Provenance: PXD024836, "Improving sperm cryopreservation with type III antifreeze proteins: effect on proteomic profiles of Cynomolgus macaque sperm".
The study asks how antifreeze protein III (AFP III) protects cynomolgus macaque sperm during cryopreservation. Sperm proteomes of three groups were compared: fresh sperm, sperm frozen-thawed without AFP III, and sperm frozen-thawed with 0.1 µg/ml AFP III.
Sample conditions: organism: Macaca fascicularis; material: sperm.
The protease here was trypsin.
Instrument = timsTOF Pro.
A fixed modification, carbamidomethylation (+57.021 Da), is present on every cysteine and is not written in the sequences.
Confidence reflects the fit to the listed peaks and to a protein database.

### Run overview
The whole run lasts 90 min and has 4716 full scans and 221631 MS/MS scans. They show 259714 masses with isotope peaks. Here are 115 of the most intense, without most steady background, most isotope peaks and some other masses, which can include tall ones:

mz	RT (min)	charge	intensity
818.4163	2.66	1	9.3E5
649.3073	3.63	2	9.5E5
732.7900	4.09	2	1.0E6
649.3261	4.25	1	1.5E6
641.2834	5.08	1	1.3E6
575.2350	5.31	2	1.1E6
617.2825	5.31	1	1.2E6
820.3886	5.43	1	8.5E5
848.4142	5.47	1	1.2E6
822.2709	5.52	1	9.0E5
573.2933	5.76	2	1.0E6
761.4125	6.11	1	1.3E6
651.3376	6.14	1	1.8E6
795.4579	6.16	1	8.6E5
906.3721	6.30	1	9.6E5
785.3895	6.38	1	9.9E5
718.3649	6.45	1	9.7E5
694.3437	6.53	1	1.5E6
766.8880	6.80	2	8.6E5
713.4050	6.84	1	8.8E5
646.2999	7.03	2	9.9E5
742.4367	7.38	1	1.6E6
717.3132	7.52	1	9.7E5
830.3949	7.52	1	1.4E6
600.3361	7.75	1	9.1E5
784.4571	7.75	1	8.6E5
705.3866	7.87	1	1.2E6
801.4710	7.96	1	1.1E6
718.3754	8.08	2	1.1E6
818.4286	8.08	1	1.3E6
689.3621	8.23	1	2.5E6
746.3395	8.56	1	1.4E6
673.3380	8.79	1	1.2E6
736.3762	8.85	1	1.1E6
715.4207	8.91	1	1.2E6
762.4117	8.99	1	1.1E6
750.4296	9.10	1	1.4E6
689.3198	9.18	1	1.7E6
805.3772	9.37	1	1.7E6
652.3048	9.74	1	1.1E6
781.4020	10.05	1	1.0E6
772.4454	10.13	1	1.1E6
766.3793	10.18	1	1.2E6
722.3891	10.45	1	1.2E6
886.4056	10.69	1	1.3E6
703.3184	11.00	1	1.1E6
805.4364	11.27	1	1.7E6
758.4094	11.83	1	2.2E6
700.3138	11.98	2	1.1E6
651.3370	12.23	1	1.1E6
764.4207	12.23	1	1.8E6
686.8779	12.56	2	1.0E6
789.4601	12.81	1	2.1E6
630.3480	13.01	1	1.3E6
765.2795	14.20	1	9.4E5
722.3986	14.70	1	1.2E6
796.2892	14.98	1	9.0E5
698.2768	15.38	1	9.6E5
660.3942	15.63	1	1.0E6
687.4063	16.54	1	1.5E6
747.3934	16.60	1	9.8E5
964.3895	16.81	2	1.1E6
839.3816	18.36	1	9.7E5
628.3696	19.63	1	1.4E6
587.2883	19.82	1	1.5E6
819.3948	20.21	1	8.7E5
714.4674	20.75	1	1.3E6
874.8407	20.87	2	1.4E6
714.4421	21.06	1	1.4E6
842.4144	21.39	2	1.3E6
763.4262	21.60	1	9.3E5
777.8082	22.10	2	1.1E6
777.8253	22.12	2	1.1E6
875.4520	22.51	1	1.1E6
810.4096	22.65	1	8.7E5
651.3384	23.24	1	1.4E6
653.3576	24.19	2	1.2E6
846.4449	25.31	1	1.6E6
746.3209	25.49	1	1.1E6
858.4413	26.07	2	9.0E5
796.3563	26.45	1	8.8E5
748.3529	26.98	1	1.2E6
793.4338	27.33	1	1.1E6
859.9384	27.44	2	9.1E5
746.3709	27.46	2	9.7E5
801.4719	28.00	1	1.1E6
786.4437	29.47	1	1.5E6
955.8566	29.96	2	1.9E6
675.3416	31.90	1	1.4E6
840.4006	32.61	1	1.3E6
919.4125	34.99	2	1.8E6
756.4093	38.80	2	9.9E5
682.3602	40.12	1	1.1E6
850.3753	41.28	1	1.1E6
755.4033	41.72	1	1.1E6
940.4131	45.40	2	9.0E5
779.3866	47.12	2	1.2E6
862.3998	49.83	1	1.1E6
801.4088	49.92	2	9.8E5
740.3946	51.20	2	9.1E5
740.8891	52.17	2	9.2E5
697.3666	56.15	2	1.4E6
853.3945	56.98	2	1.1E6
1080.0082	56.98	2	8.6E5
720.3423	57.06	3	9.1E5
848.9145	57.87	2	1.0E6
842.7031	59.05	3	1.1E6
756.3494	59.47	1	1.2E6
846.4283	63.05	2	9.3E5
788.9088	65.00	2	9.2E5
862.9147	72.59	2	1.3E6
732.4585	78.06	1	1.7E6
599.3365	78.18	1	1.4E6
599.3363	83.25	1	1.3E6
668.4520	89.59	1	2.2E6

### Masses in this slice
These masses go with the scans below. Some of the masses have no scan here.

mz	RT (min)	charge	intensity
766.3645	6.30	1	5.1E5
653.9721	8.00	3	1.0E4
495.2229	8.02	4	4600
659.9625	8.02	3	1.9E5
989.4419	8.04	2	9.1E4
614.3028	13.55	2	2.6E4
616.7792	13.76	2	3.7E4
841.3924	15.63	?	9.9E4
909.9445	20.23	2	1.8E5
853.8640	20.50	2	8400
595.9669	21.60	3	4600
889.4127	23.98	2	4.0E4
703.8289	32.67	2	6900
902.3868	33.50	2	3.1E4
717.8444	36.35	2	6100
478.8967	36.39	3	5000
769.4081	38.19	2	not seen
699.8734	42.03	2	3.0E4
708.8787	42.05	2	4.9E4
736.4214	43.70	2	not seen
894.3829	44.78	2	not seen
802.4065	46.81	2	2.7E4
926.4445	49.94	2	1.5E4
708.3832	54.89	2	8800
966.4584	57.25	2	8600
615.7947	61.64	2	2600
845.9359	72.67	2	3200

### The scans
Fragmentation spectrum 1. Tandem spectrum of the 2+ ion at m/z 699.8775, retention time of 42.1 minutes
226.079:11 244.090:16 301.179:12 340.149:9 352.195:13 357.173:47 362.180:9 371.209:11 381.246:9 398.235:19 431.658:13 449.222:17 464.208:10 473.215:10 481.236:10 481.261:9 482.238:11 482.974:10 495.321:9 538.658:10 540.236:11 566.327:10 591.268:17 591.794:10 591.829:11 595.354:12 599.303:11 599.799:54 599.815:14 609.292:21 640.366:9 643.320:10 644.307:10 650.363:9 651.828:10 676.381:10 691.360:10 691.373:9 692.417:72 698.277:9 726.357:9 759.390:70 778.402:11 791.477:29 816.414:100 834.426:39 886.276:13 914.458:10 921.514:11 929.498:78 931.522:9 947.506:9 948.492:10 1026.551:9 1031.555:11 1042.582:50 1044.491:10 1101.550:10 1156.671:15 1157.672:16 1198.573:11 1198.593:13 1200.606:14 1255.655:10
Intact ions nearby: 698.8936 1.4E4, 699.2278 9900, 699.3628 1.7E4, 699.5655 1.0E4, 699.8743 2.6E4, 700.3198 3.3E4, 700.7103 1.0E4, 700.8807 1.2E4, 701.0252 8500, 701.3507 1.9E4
Interpreted peaks:
y4	398.235
y7	759.390
y8	816.414
y9	929.498
y10	1042.582
b2	244.090
b3	357.173
b6	640.366
b2-H2O	226.079
b3-NH3	340.149
p-NH3++	691.360
int. LLGP	381.246
Call: DQLLLGPTYAT[-18.0106]PK
Certainty: 0.75
Other possibilities: DQLLLGPT[-18.0106]YATPK (0.10); none of these (0.15)
Localization is not certain.

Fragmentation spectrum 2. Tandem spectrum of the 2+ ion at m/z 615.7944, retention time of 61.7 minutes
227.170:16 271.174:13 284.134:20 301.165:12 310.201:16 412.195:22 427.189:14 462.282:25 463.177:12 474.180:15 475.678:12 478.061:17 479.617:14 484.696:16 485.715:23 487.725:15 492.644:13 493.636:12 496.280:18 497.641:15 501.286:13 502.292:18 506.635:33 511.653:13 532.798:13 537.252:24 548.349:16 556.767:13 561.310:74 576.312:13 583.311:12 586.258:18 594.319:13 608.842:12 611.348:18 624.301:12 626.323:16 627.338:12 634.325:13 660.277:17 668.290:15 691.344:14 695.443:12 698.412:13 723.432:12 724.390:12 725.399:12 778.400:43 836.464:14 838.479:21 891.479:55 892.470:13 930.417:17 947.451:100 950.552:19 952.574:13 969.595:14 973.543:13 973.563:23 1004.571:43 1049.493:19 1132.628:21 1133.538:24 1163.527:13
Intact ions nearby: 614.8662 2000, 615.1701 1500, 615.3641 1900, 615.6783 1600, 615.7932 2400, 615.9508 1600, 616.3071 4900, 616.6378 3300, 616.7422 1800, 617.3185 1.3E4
Interpreted peaks:
y4	561.310
y7	947.451
y8	1133.538
b3	412.195
y2-NH3	271.174
y7-NH3	930.417
Call: PWQEELCLR
Certainty: 0.95
Other possibilities: none

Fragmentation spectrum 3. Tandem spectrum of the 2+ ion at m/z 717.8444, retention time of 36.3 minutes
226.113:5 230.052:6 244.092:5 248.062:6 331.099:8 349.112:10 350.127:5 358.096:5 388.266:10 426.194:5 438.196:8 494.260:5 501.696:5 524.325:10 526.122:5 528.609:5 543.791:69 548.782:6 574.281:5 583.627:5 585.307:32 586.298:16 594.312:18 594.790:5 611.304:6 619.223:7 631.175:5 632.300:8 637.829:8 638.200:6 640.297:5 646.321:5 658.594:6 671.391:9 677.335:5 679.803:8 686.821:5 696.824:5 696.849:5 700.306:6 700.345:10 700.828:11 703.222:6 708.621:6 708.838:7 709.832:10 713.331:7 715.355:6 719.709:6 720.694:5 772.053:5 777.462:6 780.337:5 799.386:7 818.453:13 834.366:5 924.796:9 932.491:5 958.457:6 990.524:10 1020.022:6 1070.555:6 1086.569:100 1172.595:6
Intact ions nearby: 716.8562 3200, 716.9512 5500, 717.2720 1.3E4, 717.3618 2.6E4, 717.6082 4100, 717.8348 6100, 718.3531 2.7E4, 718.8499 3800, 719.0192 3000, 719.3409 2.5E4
Interpreted peaks:
y4	524.325
y5	671.391
y6	818.453
y7	932.491
y9	1086.569
y9++	543.791
y10++	594.312
y11++	637.829
b3	349.112
y10-H2O++	585.307
b3-H2O	331.099
p-H2O++	708.838
Call: CSTPGNFFHVLR
Certainty: 0.99
Other possibilities: none

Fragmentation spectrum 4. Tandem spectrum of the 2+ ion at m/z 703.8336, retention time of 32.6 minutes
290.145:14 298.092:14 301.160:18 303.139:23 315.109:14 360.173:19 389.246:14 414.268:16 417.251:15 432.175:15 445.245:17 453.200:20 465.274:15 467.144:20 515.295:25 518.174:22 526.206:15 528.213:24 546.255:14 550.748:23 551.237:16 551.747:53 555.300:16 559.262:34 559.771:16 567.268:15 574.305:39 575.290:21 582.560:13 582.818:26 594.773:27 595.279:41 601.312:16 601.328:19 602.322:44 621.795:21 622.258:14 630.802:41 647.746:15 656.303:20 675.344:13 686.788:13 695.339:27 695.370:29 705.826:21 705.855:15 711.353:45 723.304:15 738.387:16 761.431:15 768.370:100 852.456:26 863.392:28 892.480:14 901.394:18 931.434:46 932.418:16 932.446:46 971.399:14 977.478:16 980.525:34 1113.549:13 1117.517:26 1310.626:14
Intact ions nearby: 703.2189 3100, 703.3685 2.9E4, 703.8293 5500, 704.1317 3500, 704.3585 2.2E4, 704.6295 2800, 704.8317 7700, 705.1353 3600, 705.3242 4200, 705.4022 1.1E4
Interpreted peaks:
y4	414.268
y5	574.305
y6	711.353
y7	768.370
y8	931.434
y9	1117.517
y9++	559.262
y10++	594.773
b3	290.145
y9-NH3++	550.748
y11-NH3++	621.795
int. CPG	315.109
int. YGHC	518.174
Call: FAAWYGHCPGLK
Certainty: 0.99
Other possibilities: none

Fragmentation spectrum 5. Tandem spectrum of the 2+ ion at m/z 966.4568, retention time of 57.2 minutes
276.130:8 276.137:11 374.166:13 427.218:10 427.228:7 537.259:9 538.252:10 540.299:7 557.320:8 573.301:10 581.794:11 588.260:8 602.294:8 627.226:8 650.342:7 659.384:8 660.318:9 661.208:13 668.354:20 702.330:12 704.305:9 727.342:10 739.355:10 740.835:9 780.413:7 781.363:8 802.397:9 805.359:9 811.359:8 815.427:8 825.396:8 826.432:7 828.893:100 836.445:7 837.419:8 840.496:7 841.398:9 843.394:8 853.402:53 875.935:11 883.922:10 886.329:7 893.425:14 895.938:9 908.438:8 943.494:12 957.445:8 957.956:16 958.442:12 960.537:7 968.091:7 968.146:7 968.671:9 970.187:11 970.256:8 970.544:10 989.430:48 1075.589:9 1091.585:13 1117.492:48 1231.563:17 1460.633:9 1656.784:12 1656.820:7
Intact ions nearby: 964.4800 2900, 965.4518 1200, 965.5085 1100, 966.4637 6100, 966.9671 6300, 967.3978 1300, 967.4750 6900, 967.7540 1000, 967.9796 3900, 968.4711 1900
Interpreted peaks:
y8	989.430
y9	1117.492
y14	1656.784
y14++	828.893
b2	276.137
b5	573.301
b6	702.330
b7	815.427
b8	943.494
y15-H2O++	883.922
p-H2O++	957.445
p-NH3++	957.956
int. PVTE	427.218
int. LQGQ	427.228
int. PVTEL	540.299
int. PVTELQ	668.354
Call: FQPVTELQGQTDFEHR
Certainty: 0.55
Other possibilities: none of these (0.45)

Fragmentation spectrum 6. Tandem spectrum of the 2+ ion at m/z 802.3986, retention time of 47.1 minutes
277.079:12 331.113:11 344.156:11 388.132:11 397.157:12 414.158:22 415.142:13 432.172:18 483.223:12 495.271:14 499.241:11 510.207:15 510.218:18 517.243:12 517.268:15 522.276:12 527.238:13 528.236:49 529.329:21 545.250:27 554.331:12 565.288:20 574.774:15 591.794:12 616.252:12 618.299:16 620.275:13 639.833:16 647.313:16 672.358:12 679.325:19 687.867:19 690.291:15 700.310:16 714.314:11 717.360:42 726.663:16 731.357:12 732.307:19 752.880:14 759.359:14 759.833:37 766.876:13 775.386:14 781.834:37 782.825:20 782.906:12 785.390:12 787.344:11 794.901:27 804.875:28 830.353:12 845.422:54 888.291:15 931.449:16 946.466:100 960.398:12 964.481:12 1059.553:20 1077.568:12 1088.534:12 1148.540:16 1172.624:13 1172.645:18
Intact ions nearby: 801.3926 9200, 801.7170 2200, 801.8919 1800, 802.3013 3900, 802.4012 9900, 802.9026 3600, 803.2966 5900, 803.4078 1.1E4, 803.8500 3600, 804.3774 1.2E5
Interpreted peaks:
y5	618.299
y6	717.360
y7	845.422
y8	946.466
y9	1059.553
y10	1172.645
y12++	687.867
b4	432.172
b5	545.250
b4-H2O	414.158
b4-NH3	415.142
b5-H2O	527.238
b5-NH3	528.236
Call: DNTTLLTQVQT[-18.0106]TMR
Certainty: 0.45
Other possibilities: DNTTLLTQVQTT[-18.0106]MR (0.40); none of these (0.15)
Localization is not certain.

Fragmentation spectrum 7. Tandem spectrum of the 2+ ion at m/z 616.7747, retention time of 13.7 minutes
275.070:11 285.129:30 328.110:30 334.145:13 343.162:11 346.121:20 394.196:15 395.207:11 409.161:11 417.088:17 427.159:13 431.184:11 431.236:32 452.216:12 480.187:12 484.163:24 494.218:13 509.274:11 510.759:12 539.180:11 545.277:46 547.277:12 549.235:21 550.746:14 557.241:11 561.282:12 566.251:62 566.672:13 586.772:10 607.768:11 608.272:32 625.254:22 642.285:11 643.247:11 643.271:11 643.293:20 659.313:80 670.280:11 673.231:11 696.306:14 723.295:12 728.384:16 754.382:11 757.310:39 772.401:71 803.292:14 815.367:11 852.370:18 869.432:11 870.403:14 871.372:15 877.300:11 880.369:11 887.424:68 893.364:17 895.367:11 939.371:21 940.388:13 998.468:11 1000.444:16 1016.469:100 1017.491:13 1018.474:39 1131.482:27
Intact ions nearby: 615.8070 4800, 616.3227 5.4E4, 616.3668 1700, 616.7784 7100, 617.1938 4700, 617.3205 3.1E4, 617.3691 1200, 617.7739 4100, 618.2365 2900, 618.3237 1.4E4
Interpreted peaks:
y3	431.236
y4	545.277
y5	659.313
y6	772.401
y7	887.424
y8	1016.469
y9++	566.251
b3	346.121
b8	939.371
y7-NH3	870.403
y8-H2O	998.468
y9-H2O++	557.241
b3-H2O	328.110
p-H2O++	607.768
int. HF	285.129
Call: TDEDLNNHFK
Certainty: 0.99
Other possibilities: none

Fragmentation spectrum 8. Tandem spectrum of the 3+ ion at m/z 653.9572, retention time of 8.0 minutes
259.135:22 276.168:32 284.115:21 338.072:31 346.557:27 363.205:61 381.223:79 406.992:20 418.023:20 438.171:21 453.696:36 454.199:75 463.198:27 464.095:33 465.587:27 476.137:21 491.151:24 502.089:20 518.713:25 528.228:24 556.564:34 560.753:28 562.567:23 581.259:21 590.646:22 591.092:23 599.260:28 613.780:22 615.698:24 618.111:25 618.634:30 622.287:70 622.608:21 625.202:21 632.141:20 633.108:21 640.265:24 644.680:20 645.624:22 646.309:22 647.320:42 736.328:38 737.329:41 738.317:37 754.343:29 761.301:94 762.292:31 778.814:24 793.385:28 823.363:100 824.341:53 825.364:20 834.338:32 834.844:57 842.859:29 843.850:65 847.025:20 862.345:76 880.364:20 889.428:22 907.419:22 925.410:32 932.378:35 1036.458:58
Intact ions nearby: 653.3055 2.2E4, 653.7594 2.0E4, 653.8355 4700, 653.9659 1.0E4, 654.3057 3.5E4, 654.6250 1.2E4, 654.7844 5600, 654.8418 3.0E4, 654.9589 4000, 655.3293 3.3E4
Interpreted peaks:
y3	381.223
y6	622.287
y7	736.328
y8	823.363
y17++	842.859
b2	276.168
b6	646.309
b7	793.385
b9	907.419
b10	1036.458
y9-H2O++	453.696
y9-NH3++	454.199
y10-NH3++	518.713
y17-NH3++	834.338
b9-H2O	889.428
b11-NH3++	560.753
y17-NH3++ isotope	834.844
Call: FKPGESFGGETSNS[-18.0106]GDPHK
Certainty: 0.45
Other possibilities: FKPGESFGGETSNSGD[-18.0106]PHK (0.40); none of these (0.15)
Localization is not certain.

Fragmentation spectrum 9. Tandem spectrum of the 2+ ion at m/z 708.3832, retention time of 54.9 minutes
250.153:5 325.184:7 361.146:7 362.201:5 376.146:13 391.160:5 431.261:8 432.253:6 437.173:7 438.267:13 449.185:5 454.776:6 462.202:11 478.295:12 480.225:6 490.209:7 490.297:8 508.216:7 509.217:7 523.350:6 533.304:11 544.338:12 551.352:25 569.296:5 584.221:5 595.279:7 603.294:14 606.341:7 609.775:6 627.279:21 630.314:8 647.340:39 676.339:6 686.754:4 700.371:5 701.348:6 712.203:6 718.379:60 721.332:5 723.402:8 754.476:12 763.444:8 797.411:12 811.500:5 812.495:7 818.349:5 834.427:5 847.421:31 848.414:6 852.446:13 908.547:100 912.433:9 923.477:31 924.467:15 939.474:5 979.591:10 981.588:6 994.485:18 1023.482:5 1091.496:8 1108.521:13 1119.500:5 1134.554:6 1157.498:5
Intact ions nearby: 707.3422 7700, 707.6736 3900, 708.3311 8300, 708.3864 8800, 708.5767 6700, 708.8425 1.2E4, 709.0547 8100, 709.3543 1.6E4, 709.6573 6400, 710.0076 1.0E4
Interpreted peaks:
y4	431.261
y5	544.338
y7	754.476
y8	811.500
y9	908.547
y9++	454.776
y10	979.591
y10++	490.297
b4	437.173
b5	508.216
b5-H2O	490.209
a5	480.225
int. PGPLL	478.295
Call: SMAFAPGPLLQGVK
Certainty: 0.90
Other possibilities: none

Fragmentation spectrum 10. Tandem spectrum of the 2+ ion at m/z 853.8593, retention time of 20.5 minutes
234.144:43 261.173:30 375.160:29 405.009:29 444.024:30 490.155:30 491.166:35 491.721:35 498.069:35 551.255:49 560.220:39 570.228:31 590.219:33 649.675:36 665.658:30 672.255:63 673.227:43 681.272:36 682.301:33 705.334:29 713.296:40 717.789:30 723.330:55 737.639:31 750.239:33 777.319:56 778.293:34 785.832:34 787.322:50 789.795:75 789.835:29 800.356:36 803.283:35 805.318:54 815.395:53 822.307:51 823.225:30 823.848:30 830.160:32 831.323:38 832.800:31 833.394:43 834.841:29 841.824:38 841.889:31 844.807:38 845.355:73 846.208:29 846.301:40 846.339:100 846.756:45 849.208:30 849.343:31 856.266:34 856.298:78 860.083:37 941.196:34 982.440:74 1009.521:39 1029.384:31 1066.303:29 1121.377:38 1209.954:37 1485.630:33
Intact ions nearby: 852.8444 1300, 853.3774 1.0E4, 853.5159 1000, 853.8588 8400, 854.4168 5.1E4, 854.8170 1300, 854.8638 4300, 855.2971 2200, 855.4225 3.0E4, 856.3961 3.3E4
Interpreted peaks:
y2	234.144
b7	723.330
b9	982.440
b9++	491.721
b7-H2O	705.334
b8-H2O	833.394
p-NH3++	845.355
Call: HSAGELQQMMAECSK
Certainty: 0.60
Other possibilities: none of these (0.40)

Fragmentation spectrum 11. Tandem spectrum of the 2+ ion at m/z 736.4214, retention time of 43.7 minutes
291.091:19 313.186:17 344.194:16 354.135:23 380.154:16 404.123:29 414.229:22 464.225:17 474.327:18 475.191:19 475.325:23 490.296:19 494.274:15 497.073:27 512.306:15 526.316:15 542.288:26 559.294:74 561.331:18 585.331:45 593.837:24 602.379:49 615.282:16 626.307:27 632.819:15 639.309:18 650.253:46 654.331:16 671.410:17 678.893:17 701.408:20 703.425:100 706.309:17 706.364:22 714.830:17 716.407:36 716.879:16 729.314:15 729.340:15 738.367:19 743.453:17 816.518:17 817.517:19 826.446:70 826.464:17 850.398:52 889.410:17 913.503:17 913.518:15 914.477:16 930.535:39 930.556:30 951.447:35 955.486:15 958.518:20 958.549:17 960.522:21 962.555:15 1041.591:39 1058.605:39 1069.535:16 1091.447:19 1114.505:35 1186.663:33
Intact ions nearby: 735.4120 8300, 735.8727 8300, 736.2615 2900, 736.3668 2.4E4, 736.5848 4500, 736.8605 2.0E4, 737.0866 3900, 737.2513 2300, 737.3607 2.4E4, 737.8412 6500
Interpreted peaks:
y4	474.327
y5	602.379
y6	703.425
y7	816.518
y8	930.556
y9	1058.605
y10	1186.663
y10++	593.837
b4	414.229
b5	542.288
y8-NH3	913.518
y9-NH3	1041.591
y10-NH3++	585.331
b6-NH3	639.309
Call: ATIQQNLTQLTLK
Certainty: 0.99
Other possibilities: none

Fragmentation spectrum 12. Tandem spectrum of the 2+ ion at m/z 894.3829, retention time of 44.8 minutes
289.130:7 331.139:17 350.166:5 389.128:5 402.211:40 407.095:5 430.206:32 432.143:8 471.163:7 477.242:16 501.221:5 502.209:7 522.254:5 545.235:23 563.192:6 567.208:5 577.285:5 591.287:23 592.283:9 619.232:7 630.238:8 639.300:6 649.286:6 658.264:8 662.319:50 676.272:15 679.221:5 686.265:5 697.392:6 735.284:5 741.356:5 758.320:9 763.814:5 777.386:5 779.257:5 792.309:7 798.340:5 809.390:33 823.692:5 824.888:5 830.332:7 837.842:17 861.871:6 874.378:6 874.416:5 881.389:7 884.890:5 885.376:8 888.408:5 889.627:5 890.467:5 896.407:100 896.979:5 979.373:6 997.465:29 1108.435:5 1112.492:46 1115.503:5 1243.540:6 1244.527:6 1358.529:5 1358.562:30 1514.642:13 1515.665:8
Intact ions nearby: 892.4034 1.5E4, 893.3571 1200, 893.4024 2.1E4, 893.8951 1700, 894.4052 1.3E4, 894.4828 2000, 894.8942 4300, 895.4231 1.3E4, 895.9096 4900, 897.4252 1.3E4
Interpreted peaks:
y4	477.242
y5	591.287
y6	662.319
y7	809.390
y8	896.407
y9	997.465
y10	1112.492
y11	1243.540
y12	1358.562
y14	1514.642
y15++	837.842
b3	331.139
b4	430.206
b5	545.235
b6	676.272
b9	979.373
b6-H2O	658.264
b10-H2O	1108.435
a4	402.211
p-H2O++	885.376
Call: LCGVDMDTSFANCGLK
Certainty: 0.99
Other possibilities: none

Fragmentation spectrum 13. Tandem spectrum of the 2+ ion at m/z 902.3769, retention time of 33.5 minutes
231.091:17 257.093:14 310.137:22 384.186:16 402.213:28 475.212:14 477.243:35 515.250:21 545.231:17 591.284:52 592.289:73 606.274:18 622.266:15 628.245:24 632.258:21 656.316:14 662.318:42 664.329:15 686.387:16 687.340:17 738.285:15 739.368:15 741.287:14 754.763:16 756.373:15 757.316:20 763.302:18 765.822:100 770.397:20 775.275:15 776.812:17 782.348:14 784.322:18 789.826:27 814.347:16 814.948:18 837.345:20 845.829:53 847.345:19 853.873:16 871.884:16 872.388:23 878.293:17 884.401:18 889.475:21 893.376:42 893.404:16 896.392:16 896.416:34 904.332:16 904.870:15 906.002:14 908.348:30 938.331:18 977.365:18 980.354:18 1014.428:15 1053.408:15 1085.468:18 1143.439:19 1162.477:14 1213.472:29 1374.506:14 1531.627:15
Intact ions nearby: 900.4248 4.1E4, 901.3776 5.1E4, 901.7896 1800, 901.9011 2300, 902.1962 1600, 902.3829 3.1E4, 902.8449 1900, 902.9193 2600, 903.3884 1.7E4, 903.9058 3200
Compared with scan 12, this peptide measures about 15.99 Da heavier. Shared peaks include scan 12's b5, y4, y5, y6 and y8. Shifted by that mass, divided by the ion's charge: that scan's y15++ to 845.829.
Interpreted peaks:
y4	477.243
y5	591.284
y6	662.318
y8	896.416
y14++	765.822
y15++	845.829
b5	545.231
b11	1213.472
y14-NH3++	757.316
b9-H2O	977.365
p-H2O++	893.376
Call: LCGVDM[+15.9949]DTSFANCGLK
Certainty: 0.90
Other possibilities: none

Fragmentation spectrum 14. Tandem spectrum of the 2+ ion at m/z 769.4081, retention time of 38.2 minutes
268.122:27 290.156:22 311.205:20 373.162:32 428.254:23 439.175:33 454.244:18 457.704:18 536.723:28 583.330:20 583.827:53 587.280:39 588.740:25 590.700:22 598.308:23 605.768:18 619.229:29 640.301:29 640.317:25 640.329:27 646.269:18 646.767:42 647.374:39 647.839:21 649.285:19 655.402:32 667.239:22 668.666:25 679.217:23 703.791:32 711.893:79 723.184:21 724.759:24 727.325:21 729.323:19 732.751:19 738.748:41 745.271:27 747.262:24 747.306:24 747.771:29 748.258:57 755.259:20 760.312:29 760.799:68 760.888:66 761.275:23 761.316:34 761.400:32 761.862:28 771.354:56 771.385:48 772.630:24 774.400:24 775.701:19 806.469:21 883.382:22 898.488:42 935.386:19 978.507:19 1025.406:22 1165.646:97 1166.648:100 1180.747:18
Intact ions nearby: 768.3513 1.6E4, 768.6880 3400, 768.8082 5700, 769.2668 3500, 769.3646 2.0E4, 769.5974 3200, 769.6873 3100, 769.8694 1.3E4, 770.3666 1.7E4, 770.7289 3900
Interpreted peaks:
y6	655.402
y9	898.488
y12	1165.646
y12++	583.330
y13++	647.374
y14++	711.893
b3	373.162
b6	640.329
p-NH3++	760.888
y12 isotope	1166.648
Call: DEKPGIGGEPLLGQK
Certainty: 0.75
Other possibilities: none of these (0.25)

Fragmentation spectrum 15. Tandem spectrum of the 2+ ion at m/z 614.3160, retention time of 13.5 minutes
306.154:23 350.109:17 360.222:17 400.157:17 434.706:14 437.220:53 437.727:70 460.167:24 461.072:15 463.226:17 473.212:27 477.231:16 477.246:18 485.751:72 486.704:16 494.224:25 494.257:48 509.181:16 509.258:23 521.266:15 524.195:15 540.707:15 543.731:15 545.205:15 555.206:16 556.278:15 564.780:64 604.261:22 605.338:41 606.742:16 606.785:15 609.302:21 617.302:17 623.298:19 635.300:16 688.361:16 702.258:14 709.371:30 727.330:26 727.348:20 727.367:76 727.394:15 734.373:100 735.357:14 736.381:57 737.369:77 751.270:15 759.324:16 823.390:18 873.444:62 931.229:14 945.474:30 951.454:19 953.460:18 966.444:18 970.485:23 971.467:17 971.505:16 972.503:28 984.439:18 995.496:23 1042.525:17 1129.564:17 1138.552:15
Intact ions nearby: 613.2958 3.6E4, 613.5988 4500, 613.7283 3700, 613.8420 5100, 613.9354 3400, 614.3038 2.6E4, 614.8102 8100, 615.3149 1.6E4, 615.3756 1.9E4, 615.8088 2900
Interpreted peaks:
y4	494.257
y5	623.298
y6	736.381
y7	873.444
y7++	437.220
y8	970.485
y8++	485.751
y9++	521.266
y10++	564.780
b6	605.338
b7	734.373
y4-NH3	477.231
y8-NH3	953.460
y8-NH3++	477.246
y10-NH3++	556.278
int. APH	306.154
Call: VSAPHLEPYSK
Certainty: 0.99
Other possibilities: none

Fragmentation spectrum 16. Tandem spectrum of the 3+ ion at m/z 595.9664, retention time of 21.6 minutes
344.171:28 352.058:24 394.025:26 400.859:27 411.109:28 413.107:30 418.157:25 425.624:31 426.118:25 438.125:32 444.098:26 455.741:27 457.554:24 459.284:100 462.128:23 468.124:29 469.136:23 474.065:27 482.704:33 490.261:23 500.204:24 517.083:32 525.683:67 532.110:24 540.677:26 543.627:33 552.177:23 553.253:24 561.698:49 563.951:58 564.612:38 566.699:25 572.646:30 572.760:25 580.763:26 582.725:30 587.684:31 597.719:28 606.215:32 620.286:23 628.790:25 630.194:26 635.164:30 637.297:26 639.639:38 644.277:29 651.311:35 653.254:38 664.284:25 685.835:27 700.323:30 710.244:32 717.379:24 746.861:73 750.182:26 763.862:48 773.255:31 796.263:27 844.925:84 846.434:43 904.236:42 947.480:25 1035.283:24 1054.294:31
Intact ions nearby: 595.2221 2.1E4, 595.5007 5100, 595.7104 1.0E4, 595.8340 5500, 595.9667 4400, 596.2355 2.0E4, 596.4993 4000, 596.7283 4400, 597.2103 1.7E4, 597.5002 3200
Interpreted peaks:
y5	459.284
y12++	620.286
y14++	746.861
y16++	844.925
b8++	455.741
b11++	628.790
b15++	763.862
Call: PPVPRPEHCEGAAAGLK
Certainty: 0.55
Other possibilities: none of these (0.45)

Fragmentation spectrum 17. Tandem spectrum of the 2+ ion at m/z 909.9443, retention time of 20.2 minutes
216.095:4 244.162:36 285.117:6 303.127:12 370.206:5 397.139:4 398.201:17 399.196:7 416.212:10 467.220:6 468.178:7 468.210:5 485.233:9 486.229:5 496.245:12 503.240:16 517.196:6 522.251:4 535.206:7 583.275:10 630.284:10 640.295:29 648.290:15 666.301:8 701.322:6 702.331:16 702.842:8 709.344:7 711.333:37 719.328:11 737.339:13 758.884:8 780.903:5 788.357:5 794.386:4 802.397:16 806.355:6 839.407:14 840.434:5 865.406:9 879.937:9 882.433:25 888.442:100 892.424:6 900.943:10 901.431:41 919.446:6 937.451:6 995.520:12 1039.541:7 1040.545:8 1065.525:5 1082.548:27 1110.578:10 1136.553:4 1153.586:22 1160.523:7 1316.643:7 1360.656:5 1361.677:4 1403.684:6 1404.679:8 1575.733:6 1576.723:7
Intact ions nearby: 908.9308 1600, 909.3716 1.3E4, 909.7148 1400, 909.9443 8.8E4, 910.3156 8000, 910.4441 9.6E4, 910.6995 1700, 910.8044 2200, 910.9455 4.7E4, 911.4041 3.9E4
Interpreted peaks: none made
Call: no peptide assigned

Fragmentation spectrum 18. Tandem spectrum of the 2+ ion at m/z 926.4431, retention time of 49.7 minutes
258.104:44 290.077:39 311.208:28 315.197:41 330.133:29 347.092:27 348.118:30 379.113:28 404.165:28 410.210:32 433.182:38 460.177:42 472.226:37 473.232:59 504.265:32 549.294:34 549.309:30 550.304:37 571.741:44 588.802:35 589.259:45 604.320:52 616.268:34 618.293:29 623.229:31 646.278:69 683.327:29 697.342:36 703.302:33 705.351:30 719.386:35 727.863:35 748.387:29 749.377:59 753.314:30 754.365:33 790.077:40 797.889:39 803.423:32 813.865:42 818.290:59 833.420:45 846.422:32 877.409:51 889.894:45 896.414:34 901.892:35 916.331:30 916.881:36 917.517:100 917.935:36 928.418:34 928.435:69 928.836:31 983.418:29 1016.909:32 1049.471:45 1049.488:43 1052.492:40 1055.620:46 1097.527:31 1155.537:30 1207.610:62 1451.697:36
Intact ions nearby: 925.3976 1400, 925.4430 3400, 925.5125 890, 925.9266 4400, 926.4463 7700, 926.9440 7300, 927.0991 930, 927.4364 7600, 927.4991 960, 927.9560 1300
Interpreted peaks:
y4	549.309
y8	917.517
y16++	846.422
b2	290.077
b4	460.177
b6	646.278
y7-NH3	803.423
p-NH3++	917.935
Call: CELGSVN[+0.9840]SSPATVINFR
Certainty: 0.25
Other possibilities: CELGSVNSSPATVINFR as its M+1 isotope (0.20); M[+15.9949]LPMTSSRTREWGQR (0.20); none of these (0.35)

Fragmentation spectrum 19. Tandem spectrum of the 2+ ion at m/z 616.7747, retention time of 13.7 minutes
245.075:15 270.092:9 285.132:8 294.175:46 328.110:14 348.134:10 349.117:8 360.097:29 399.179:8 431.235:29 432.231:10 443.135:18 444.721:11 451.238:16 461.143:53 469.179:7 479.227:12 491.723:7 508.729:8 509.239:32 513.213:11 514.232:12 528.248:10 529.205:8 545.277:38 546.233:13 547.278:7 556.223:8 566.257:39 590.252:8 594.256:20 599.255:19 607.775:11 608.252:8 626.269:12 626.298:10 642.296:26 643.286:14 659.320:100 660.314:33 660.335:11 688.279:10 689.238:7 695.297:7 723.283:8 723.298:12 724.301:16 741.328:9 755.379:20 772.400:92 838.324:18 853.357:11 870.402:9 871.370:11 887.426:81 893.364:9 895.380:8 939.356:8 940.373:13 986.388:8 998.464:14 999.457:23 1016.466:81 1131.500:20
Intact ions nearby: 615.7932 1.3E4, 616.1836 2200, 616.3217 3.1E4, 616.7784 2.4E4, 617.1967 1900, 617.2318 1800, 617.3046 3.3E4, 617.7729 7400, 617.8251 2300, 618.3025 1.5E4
The same precursor as scan 7 and at about the same time. The peaks in common include scan 7's b8, y3, y4, y5, y6, y7, y8 and y9++.
Interpreted peaks:
y2	294.175
y3	431.235
y4	545.277
y5	659.320
y6	772.400
y7	887.426
y8	1016.466
y8++	508.729
y9	1131.500
y9++	566.257
b4	461.143
b6	688.279
b8	939.356
y4-NH3	528.248
y5-NH3	642.296
y6-NH3	755.379
y7-NH3	870.402
y8-H2O	998.464
y8-NH3	999.457
b3-H2O	328.110
b4-H2O	443.135
b5-H2O	556.223
p-H2O++	607.775
p-NH3++	608.252
int. DE	245.075
int. HF	285.132
int. DED	360.097
int. LNNH	479.227
int. NNHF	513.213
Call: TDEDLNNHFK
Certainty: 0.99
Other possibilities: none

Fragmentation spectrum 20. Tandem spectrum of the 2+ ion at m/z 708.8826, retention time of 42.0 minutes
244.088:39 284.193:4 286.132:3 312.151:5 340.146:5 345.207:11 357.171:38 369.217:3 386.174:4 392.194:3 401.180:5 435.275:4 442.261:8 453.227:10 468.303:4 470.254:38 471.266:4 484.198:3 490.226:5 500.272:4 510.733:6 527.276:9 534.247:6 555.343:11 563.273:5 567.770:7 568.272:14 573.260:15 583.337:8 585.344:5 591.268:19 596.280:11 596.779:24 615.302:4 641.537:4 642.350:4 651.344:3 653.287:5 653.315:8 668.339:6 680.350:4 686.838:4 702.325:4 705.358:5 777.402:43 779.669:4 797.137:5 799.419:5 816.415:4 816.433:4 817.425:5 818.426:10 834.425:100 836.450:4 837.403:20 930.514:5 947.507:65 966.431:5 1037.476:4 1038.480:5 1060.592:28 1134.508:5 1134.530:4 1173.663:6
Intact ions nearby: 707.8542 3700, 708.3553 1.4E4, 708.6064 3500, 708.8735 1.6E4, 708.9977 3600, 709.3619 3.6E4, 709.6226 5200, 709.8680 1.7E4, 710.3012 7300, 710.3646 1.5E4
Interpreted peaks:
y3	345.207
y6	680.350
y7	777.402
y8	834.425
y9	947.507
y10	1060.592
y11	1173.663
b2	244.088
b3	357.171
b4	470.254
b5	583.337
y8-H2O	816.415
b3-NH3	340.146
b4-NH3	453.227
a4	442.261
a5	555.343
int. LLG	284.193
int. PTYAT	534.247
Call: DQLLLGPTYATPK
Certainty: 0.99
Other possibilities: none

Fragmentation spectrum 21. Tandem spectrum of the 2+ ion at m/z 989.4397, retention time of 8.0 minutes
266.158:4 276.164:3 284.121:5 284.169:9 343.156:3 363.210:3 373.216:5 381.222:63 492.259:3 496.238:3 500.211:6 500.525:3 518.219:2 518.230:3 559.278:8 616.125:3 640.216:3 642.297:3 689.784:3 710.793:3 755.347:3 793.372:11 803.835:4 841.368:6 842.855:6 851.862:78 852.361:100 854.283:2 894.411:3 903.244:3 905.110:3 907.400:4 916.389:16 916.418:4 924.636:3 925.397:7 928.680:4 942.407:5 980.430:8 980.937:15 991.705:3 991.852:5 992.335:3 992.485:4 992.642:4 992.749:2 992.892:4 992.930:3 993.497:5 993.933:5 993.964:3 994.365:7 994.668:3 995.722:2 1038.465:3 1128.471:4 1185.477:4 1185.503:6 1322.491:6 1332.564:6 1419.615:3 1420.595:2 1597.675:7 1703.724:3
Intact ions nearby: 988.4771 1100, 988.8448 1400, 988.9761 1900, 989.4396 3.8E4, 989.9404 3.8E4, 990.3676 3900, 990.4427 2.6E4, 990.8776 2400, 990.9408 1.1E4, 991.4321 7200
Interpreted peaks:
y2	284.169
y3	381.222
y4	496.238
y8	841.368
y9	942.407
y11	1128.471
y12	1185.503
y13	1332.564
y14	1419.615
y17++	851.862
b2	276.164
b3	373.216
b5	559.278
b7	793.372
b16	1597.675
b18++	916.389
y2-H2O	266.158
y3-H2O	363.210
y9-NH3	925.397
y17-H2O++	842.855
b18-H2O++	907.400
p-H2O++	980.430
p-NH3++	980.937
int. PGE	284.121
int. PGESF	518.219
y17++ isotope	852.361
Call: FKPGESFGGETSNSGDPHK
Certainty: 0.99
Other possibilities: none

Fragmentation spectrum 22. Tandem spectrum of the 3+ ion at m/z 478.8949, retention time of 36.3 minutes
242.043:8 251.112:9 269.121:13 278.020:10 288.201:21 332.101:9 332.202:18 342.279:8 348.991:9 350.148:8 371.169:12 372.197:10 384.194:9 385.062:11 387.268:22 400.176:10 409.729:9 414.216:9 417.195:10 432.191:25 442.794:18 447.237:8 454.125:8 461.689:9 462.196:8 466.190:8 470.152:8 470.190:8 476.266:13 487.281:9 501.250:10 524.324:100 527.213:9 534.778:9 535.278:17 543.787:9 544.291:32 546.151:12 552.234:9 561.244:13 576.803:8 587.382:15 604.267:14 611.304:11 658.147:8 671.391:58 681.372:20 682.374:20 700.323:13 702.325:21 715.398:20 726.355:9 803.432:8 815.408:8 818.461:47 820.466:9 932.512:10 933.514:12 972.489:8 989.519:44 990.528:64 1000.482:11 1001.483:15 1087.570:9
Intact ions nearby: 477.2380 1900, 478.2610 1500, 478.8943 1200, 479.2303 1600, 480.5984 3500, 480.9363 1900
The same neutral mass as scan 3, in a different charge state and at about the same time. Shared peaks include scan 3's y4, y5, y6, y7 and y9++.
Interpreted peaks:
y2	288.201
y3	387.268
y4	524.324
y5	671.391
y6	818.461
y6++	409.729
y7	932.512
y8	989.519
y9++	543.787
y8-NH3	972.489
y9-NH3++	535.278
int. PGN	269.121
Call: CSTPGNFFHVLR
Certainty: 0.99
Other possibilities: none

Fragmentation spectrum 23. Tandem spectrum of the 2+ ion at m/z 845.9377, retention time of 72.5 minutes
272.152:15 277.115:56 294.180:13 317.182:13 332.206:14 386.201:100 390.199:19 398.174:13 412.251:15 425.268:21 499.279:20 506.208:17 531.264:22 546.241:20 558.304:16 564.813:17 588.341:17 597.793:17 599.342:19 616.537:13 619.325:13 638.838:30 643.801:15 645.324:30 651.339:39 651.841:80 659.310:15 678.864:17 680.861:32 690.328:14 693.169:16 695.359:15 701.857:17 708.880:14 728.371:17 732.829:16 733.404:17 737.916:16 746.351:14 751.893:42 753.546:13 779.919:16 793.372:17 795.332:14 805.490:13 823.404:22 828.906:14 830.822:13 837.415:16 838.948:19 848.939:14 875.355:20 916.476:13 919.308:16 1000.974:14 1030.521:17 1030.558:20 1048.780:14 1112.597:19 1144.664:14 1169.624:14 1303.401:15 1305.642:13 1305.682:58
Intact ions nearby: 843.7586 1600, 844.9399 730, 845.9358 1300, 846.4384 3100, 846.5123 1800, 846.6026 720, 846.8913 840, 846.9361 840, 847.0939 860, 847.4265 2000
Interpreted peaks:
y4	386.201
y5	499.279
y13++	651.339
b2	277.115
b3	390.199
b12	1305.682
b13++	701.857
b15++	779.919
p-NH3++	837.415
Call: FELPSPDHVLGLPVGN
Certainty: 0.45
Other possibilities: none of these (0.55)

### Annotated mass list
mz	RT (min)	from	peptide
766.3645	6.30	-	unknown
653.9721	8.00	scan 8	FKPGESFGGETSNS[-18.0106]GDPHK (site uncertain)
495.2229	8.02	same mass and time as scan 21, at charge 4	FKPGESFGGETSNSGDPHK
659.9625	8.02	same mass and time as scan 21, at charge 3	FKPGESFGGETSNSGDPHK
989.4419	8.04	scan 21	FKPGESFGGETSNSGDPHK
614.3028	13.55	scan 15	VSAPHLEPYSK
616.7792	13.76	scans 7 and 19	TDEDLNNHFK
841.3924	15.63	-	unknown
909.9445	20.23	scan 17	unknown
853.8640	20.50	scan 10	HSAGELQQMMAECSK (uncertain)
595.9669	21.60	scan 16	PPVPRPEHCEGAAAGLK (uncertain)
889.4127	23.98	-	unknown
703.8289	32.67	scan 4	FAAWYGHCPGLK
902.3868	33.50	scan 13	LCGVDM[+15.9949]DTSFANCGLK
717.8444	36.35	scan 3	CSTPGNFFHVLR
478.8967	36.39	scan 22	CSTPGNFFHVLR
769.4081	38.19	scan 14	DEKPGIGGEPLLGQK (uncertain)
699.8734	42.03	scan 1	DQLLLGPTYAT[-18.0106]PK (site uncertain)
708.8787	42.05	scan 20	DQLLLGPTYATPK
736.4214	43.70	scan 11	ATIQQNLTQLTLK
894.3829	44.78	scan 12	LCGVDMDTSFANCGLK
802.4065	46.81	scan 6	DNTTLLTQVQT[-18.0106]TMR (site uncertain)
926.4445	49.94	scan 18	CELGSVN[+0.9840]SSPATVINFR (only a guess)
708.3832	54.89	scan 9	SMAFAPGPLLQGVK
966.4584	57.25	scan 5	FQPVTELQGQTDFEHR (uncertain)
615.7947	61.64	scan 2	PWQEELCLR
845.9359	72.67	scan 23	FELPSPDHVLGLPVGN (only a guess)